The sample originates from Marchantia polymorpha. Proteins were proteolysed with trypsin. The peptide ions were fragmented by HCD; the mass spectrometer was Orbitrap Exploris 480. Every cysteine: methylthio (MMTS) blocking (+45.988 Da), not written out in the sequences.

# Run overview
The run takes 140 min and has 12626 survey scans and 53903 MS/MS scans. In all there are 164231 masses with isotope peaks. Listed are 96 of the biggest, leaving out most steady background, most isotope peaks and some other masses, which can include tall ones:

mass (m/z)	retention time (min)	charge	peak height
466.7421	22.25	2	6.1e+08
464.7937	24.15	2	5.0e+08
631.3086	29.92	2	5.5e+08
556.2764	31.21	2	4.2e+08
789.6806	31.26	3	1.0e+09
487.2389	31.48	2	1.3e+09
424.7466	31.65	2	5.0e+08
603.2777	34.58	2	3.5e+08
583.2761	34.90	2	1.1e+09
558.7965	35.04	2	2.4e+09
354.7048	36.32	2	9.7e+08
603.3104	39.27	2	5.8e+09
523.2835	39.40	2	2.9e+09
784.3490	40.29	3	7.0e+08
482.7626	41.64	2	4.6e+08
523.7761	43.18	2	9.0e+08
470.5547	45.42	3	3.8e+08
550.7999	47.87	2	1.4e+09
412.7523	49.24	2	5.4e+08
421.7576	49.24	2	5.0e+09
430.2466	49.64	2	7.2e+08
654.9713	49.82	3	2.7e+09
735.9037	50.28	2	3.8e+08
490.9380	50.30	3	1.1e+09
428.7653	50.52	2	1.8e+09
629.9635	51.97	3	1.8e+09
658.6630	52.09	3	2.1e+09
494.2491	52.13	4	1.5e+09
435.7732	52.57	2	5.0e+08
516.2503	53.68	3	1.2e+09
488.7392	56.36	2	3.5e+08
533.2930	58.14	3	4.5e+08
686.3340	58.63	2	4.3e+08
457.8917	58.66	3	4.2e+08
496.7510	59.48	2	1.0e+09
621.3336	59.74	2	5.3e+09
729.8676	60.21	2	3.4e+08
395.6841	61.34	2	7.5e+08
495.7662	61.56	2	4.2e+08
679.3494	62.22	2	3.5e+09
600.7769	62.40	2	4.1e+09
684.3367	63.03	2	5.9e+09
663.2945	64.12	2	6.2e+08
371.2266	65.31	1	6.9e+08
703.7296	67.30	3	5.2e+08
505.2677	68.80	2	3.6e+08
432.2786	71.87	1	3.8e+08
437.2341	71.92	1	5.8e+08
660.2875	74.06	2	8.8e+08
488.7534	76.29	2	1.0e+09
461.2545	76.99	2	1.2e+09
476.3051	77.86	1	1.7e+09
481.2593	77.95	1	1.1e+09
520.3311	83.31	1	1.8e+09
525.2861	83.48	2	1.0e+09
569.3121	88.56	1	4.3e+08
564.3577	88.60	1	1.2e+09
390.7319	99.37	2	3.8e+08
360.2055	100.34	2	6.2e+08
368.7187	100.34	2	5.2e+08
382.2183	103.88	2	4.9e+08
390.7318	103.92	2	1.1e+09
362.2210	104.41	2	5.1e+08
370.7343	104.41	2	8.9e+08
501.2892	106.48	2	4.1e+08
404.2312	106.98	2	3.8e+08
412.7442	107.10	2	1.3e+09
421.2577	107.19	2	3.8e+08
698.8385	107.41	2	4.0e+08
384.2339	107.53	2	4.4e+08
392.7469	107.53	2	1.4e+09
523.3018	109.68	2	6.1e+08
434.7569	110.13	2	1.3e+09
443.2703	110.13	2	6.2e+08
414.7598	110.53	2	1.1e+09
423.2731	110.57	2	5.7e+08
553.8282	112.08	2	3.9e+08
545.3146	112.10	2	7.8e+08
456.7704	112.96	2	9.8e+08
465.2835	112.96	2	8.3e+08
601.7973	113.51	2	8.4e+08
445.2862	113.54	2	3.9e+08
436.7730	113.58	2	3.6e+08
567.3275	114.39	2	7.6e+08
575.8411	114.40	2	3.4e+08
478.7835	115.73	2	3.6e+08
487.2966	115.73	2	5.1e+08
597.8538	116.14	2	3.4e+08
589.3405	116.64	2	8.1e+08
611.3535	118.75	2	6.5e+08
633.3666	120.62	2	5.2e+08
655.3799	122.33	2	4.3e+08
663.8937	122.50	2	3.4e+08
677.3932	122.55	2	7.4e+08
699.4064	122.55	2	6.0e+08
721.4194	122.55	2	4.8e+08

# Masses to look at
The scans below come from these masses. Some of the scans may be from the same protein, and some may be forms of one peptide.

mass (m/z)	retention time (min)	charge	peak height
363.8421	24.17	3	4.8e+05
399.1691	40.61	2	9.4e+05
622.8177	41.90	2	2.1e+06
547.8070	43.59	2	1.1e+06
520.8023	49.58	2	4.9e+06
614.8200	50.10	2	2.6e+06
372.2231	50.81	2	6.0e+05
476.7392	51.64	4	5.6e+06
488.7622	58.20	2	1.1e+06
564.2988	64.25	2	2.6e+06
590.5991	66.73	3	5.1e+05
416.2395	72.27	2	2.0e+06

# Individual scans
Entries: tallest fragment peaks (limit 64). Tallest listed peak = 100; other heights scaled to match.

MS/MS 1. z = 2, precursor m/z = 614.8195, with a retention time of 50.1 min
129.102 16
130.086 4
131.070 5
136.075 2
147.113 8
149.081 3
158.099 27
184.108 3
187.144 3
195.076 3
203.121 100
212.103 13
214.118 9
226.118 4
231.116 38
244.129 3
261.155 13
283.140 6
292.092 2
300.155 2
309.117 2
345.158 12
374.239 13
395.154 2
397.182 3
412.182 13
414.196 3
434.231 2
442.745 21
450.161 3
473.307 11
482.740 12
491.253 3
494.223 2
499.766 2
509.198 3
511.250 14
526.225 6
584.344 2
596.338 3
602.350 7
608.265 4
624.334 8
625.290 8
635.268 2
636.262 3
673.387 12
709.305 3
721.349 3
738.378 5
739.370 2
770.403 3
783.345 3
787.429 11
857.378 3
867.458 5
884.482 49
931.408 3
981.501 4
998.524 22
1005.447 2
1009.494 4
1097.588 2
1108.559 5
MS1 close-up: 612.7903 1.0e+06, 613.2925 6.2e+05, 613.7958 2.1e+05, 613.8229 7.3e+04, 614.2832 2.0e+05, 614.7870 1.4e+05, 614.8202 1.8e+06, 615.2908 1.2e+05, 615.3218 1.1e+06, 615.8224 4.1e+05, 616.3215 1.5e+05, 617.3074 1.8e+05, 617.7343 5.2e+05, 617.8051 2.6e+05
Peptide candidates:
1) MVNPNAEVLNK [99%]
Peak identities:
y1: 147.113
y2: 261.155
y3: 374.239
y4: 473.307
y5: 602.350
y6: 673.387
y7: 787.429
y8: 884.482
y8 2+: 442.745
y9: 998.524
y9 2+: 499.766
y10: 1097.588
b2: 231.116
b3: 345.158
y1-H2O: 129.102
y1-NH3: 130.086
y2-NH3: 244.129
y5-H2O: 584.344
y7-NH3: 770.403
y8-NH3: 867.458
y8-NH3 2+: 434.231
y9-NH3: 981.501
y9-NH3 2+: 491.253
a2: 203.121
internal NP-CO: 184.108
internal NP: 212.103
internal VN: 214.118
internal PNA: 283.140
internal AEV: 300.155
internal NPNA: 397.182
internal PNAE: 412.182
internal NAEV: 414.196
internal PNAEV: 511.250
internal PNAEVL: 624.334

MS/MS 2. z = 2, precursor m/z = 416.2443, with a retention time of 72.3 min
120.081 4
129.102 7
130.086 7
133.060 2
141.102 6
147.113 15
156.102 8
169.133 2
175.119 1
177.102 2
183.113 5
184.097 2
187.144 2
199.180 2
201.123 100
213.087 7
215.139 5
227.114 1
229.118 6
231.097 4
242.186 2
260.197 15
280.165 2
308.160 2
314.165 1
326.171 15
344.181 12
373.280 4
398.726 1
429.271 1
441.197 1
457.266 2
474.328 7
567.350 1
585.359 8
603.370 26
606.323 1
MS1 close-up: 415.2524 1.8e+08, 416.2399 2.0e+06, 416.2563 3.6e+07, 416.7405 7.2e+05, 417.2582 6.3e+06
Peptide candidates:
1) DIETLIK [99%]
Peak identities:
y1: 147.113
y2: 260.197
y3: 373.280
y4: 474.328
y5: 603.370
b2: 229.118
y1-H2O: 129.102
y1-NH3: 130.086
y2-H2O: 242.186
y5-H2O: 585.359
b4-H2O: 441.197
a2: 201.123
internal TL-CO: 187.144
internal ET-H2O: 213.087
internal TL: 215.139
internal ET: 231.097
internal IET-H2O: 326.171
internal IET: 344.181
internal IETL: 457.266

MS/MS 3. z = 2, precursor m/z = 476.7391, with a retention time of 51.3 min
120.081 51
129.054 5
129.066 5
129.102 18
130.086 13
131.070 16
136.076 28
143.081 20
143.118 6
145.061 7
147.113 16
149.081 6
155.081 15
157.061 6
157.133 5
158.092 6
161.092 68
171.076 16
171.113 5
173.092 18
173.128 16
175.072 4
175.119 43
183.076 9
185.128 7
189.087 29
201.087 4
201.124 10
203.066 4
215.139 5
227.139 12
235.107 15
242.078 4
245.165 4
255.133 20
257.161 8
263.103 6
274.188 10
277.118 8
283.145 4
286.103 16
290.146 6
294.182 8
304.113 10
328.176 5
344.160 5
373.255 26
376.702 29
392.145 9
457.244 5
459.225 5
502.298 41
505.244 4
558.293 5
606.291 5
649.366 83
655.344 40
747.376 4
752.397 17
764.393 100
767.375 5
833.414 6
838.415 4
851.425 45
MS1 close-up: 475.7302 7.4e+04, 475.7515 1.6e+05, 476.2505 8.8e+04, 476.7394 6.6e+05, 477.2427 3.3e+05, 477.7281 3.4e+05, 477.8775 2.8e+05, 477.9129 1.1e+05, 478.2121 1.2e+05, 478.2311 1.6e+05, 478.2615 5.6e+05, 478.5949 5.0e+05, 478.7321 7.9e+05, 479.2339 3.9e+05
Peptide candidates:
1) TSDFEVVR [99%]
Peak identities:
y1: 175.119
y2: 274.188
y3: 373.255
y4: 502.298
y5: 649.366
y6: 764.393
y7: 851.425
b2: 189.087
b3: 304.113
y1-NH3: 158.092
y2-NH3: 257.161
y7-H2O: 833.414
b2-H2O: 171.076
b3-H2O: 286.103
a2: 161.092
internal SD-CO: 175.072
internal SD: 203.066
internal DF-CO: 235.107
internal DF: 263.103
internal FE: 277.118
internal DFE: 392.145
immonium F: 120.081

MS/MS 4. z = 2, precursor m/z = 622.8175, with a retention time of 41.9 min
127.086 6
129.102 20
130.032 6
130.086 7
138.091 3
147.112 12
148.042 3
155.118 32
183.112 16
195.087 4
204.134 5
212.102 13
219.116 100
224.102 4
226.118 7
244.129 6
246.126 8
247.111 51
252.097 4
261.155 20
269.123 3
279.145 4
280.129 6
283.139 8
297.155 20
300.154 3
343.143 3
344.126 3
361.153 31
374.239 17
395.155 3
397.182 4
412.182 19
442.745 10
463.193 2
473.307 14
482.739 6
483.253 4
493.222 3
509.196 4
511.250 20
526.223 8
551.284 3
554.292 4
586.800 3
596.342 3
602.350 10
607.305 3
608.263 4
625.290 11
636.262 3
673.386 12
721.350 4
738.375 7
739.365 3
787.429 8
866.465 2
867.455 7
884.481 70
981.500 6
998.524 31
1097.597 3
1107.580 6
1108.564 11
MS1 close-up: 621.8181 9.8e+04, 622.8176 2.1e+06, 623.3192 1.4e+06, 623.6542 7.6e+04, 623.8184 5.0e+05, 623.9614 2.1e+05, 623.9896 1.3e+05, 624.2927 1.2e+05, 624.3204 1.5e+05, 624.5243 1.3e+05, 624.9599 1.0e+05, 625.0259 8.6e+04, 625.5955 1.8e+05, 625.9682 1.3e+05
Against scan 1, this peptide measures about 16.00 Da heavier. The peaks in common include scan 1's y4, y5, y6, y7, y8, y8 2+, y9 and y10. Moved by the same mass: that scan's b2 to 247.111, b3 to 361.153.
Peptide candidates:
1) M(ox)VNPNAEVLNK [99%]
Peak identities:
y1: 147.112
y2: 261.155
y3: 374.239
y4: 473.307
y5: 602.350
y6: 673.386
y7: 787.429
y8: 884.481
y8 2+: 442.745
y9: 998.524
y10: 1097.597
b2: 247.111
b3: 361.153
y1-H2O: 129.102
y1-NH3: 130.086
y2-NH3: 244.129
y8-H2O: 866.465
y8-NH3: 867.455
y9-NH3: 981.500
b2-CH4SO: 183.112
b3-CH4SO: 297.155
b3-H2O: 343.143
b3-NH3: 344.126
a2: 219.116
internal NP: 212.102
internal PNA: 283.139
internal AEV: 300.154
internal NPNA: 397.182
internal PNAE: 412.182
internal PNAEV: 511.250

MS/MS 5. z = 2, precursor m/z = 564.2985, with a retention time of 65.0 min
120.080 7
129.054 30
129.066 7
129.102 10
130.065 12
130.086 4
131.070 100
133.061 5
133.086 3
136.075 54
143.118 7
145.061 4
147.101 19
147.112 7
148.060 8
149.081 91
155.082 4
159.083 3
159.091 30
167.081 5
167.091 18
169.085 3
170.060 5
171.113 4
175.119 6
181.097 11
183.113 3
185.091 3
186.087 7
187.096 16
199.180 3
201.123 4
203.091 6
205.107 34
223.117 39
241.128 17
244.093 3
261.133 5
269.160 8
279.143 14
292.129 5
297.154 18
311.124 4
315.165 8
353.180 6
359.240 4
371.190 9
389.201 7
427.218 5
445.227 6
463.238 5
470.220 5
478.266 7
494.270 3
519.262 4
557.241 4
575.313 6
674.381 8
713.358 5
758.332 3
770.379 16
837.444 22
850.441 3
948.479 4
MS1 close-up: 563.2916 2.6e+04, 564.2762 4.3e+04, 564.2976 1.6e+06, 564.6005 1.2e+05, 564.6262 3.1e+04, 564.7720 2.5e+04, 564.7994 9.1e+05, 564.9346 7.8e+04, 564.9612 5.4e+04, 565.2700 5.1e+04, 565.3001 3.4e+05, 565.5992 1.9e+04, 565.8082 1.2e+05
Peptide candidates: not identified

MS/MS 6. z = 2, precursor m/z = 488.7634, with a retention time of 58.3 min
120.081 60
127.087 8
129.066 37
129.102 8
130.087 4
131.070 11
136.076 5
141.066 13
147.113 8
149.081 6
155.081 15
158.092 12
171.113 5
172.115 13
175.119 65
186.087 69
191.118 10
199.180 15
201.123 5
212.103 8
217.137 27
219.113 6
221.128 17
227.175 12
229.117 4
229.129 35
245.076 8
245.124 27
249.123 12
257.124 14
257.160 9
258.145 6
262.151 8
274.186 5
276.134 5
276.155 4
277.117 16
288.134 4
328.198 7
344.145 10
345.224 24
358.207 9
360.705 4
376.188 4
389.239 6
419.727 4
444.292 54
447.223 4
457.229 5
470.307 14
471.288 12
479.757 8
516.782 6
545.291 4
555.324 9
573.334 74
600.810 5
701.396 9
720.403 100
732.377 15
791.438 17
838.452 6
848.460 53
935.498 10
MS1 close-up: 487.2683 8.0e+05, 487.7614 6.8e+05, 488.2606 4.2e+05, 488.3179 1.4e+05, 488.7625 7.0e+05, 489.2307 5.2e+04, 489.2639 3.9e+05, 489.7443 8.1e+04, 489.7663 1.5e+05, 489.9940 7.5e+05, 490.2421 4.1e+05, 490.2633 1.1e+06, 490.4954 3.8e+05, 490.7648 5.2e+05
Peptide candidates:
1) GAGAFEVAVR [99%]
Peak identities:
y1: 175.119
y2: 274.186
y3: 345.224
y4: 444.292
y5: 573.334
y6: 720.403
y6 2+: 360.705
y7: 791.438
y8: 848.460
b2: 129.066
b3: 186.087
b4: 257.124
y2-NH3: 257.160
y3-NH3: 328.198
y5-H2O: 555.324
a3: 158.092
a4: 229.129
parent-H2O 2+: 479.757
internal VA: 171.113
internal AF-CO: 191.118
internal EV-CO: 201.123
internal AF: 219.113
internal EV: 229.117
internal FE-CO: 249.123
internal GAF: 276.134
internal FE: 277.117
internal FEV: 376.188
internal AFEV: 447.223
immonium F: 120.081

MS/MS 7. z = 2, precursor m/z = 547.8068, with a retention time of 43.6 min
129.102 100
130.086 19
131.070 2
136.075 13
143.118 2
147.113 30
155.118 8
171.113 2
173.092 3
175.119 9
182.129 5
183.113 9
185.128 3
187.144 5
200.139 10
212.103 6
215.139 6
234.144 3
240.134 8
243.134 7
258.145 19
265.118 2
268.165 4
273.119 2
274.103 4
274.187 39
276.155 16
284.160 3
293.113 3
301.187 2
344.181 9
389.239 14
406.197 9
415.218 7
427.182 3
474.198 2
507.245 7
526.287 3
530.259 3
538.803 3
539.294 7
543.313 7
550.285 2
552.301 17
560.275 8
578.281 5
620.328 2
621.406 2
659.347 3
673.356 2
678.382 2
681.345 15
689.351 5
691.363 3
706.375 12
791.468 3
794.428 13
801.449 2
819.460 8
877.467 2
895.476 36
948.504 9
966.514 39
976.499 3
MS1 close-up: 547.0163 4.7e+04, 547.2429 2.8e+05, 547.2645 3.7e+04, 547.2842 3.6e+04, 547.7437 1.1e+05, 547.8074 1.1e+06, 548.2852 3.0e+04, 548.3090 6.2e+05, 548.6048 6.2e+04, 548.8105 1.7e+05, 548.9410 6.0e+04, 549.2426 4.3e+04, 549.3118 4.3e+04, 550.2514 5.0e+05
Peptide candidates:
1) KATLEYLEK [99%]
Peak identities:
y1: 147.113
y2: 276.155
y3: 389.239
y4: 552.301
y5: 681.345
y6: 794.428
y7: 895.476
y8: 966.514
b2: 200.139
b3: 301.187
b5: 543.313
b6: 706.375
b7: 819.460
b8: 948.504
y1-H2O: 129.102
y1-NH3: 130.086
y2-H2O: 258.145
y7-H2O: 877.467
b2-H2O: 182.129
b2-NH3: 183.113
b3-NH3: 284.160
b5-NH3: 526.287
b6-NH3: 689.351
b7-H2O: 801.449
a6: 678.382
a7: 791.468
parent-H2O 2+: 538.803
parent-NH3 2+: 539.294
internal AT: 173.092
internal TL-CO: 187.144
internal TL: 215.139
internal LE: 243.134
internal EY-CO: 265.118
internal EY: 293.113
internal TLE: 344.181
internal LEY: 406.197
internal ATLE: 415.218
internal TLEY: 507.245
immonium Y: 136.075

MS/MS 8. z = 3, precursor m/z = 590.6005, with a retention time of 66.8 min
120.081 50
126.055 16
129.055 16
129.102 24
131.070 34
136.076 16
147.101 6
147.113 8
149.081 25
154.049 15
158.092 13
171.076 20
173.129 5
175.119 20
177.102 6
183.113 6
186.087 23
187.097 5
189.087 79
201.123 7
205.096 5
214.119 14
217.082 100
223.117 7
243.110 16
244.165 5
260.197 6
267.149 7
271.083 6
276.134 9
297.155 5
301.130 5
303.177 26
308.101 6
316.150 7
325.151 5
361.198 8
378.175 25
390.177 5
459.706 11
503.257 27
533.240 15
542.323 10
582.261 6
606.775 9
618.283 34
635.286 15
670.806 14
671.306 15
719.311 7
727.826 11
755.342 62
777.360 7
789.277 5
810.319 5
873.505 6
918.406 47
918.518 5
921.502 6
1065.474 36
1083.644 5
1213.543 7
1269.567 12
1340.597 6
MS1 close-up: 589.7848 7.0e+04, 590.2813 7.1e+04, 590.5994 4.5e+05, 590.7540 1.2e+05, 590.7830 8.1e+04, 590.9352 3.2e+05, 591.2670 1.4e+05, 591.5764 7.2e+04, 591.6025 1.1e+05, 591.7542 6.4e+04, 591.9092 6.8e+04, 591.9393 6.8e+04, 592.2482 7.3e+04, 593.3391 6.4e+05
Peptide candidates:
1) SEVNAGFFYHDAEQR [99%]
Peak identities:
y1: 175.119
y2: 303.177
y4: 503.257
y5: 618.283
y6: 755.342
y6 2+: 378.175
y7: 918.406
y7 2+: 459.706
y8: 1065.474
y8 2+: 533.240
y9 2+: 606.775
y10: 1269.567
y10 2+: 635.286
y11: 1340.597
y11 2+: 670.806
y12 2+: 727.826
y13 2+: 777.360
b2: 217.082
b3: 316.150
y1-NH3: 158.092
y5-NH3 2+: 301.130
y12-NH3 2+: 719.311
a2: 189.087
internal GF-CO: 177.102
internal NA: 186.087
internal GF: 205.096
internal VN: 214.119
internal NAG: 243.110
internal AGF: 276.134
internal NAGF: 390.177
immonium F: 120.081
immonium Y: 136.076
y11 2+ M+1: 671.306

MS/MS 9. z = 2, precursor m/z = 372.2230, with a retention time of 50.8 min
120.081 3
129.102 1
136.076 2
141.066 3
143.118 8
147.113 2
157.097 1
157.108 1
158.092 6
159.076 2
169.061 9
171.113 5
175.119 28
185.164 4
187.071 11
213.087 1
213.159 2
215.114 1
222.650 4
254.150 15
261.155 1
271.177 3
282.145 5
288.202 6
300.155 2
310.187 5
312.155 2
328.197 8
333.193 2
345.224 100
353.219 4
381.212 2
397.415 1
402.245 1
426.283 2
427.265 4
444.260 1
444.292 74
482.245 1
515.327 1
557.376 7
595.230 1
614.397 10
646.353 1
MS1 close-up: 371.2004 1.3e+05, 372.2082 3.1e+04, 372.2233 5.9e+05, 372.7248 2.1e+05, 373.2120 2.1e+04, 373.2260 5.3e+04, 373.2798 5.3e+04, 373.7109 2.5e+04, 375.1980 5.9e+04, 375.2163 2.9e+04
Peptide candidates:
1) EGIVGLR [99%]
Peak identities:
y1: 175.119
y2: 288.202
y3: 345.224
y4: 444.292
y4 2+: 222.650
y5: 557.376
y6: 614.397
b2: 187.071
b3: 300.155
y1-H2O: 157.108
y1-NH3: 158.092
y2-NH3: 271.177
y3-NH3: 328.197
y4-H2O: 426.283
y4-NH3: 427.265
b2-H2O: 169.061
b3-H2O: 282.145
b4-H2O: 381.212
a2: 159.076
internal VG-CO: 129.102
internal GI-CO: 143.118
internal VG: 157.097
internal GI: 171.113
internal IV-CO: 185.164
internal IV: 213.159

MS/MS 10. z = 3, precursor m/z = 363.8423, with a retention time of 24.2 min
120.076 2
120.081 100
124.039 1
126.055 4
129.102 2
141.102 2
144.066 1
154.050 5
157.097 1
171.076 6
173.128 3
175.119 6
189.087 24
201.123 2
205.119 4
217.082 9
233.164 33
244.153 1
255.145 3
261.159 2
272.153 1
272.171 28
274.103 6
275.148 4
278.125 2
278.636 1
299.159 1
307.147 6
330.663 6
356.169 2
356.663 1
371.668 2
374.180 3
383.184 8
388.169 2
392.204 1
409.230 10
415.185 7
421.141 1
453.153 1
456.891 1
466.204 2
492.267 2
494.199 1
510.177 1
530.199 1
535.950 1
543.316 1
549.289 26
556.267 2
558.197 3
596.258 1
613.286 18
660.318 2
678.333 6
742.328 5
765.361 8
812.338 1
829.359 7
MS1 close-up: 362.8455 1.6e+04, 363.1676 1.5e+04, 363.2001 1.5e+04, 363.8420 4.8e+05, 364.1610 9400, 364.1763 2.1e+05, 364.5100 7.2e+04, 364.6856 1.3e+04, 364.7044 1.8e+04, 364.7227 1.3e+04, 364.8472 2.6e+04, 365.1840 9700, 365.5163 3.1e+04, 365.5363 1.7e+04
Peptide candidates:
1) FISEGM(ox)HPR [99%]
Peak identities:
y1: 175.119
y2: 272.171
y3: 409.230
y3 2+: 205.119
y4: 556.267
y4 2+: 278.636
y5: 613.286
y5 2+: 307.147
y6: 742.328
y6 2+: 371.668
y7: 829.359
y7 2+: 415.185
b2: 261.159
y2-NH3: 255.145
y3-NH3: 392.204
y4-CH4SO: 492.267
y5-CH4SO: 549.289
y5-NH3: 596.258
y5-CH4SO 2+: 275.148
y6-CH4SO: 678.333
y7-CH4SO: 765.361
y7-NH3: 812.338
y7-CH4SO 2+: 383.184
a2: 233.164
internal IS-CO: 173.128
internal SE-CO: 189.087
internal IS: 201.123
internal SE: 217.082
internal SEG: 274.103
internal SEGM(ox): 421.141
immonium F: 120.081

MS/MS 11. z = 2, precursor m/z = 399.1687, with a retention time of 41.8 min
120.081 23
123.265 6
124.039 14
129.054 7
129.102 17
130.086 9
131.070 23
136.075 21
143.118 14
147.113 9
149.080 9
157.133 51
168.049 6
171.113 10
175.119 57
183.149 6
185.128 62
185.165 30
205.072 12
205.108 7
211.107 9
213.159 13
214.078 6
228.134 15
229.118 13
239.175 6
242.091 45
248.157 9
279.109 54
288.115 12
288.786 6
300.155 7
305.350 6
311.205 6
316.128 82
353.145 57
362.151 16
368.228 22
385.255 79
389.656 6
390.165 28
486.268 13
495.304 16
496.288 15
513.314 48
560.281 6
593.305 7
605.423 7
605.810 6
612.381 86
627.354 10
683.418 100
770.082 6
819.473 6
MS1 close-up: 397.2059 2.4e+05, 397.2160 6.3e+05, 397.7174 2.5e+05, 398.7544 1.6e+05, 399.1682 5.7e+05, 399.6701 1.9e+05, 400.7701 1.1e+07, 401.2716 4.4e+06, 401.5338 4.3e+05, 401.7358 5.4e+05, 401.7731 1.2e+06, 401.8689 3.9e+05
Peptide candidates: no confident match

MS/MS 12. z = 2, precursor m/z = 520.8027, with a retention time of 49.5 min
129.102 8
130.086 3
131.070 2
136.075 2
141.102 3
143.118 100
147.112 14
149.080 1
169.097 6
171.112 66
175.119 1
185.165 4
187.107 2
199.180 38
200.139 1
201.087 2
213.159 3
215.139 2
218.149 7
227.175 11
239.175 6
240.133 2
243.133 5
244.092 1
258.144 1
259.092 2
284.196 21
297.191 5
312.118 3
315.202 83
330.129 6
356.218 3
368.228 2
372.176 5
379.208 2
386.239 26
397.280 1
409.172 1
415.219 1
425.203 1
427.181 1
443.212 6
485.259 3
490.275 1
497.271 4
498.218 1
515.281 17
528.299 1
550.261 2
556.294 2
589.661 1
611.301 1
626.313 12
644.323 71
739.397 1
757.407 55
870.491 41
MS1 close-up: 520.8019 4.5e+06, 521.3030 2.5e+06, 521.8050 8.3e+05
Peptide candidates:
1) AVLIEEAPAK [99%]
Peak identities:
y1: 147.112
y2: 218.149
y3: 315.202
y4: 386.239
y5: 515.281
y5 2+: 258.144
y6: 644.323
y7: 757.407
y7 2+: 379.208
y8: 870.491
b2: 171.112
b3: 284.196
b4: 397.280
y1-H2O: 129.102
y1-NH3: 130.086
y2-H2O: 200.139
y3-H2O: 297.191
y4-H2O: 368.228
y5-H2O: 497.271
y6-H2O: 626.313
y7-H2O: 739.397
a2: 143.118
internal AP-CO: 141.102
internal AP: 169.097
internal VL-CO: 185.165
internal LI-CO: 199.180
internal EA: 201.087
internal VL: 213.159
internal IE-CO: 215.139
internal LI: 227.175
internal APA: 240.133
internal IE: 243.133
internal EE: 259.092
internal EEA-H2O: 312.118
internal EEA: 330.129
internal LIE: 356.218
internal IEE: 372.176
internal EEAP: 427.181
internal IEEA: 443.212
internal LIEE: 485.259

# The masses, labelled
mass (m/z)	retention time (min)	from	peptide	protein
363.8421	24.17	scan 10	FISEGM(ox)HPR	T-complex protein 1 subunit zeta (A0A176VNV5)
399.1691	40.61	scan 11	unknown	-
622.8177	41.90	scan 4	M(ox)VNPNAEVLNK	T-complex protein 1 subunit zeta (A0A176VNV5)
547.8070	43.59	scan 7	KATLEYLEK	T-complex protein 1 subunit zeta (A0A176VNV5)
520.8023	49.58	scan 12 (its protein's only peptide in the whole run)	AVLIEEAPAK	CobQ/CobB/MinD/ParA nucleotide binding domain-containing protein (A0A176W2N6) (rests on one peptide)
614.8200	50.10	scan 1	MVNPNAEVLNK	T-complex protein 1 subunit zeta (A0A176VNV5)
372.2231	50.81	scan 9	EGIVGLR	T-complex protein 1 subunit zeta (A0A176VNV5)
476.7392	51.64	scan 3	TSDFEVVR	phenylalanine--tRNA ligase (A0A176VSH9)
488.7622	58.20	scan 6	GAGAFEVAVR	T-complex protein 1 subunit zeta (A0A176VNV5)
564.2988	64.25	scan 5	unknown	-
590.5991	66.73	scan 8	SEVNAGFFYHDAEQR	T-complex protein 1 subunit zeta (A0A176VNV5)
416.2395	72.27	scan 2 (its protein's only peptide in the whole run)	DIETLIK	acetylglutamate kinase (A0A176VTP7) (rests on one peptide)

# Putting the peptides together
- Scans 1, 4, 6, 7, 8, 9 and 10: 6 peptides of T-complex protein 1 subunit zeta (AXG93_777s1070, A0A176VNV5). These scans cover residues 73-83, 176-184, 195-203, 313-327, 379-385 and 481-490 of its 603 residues.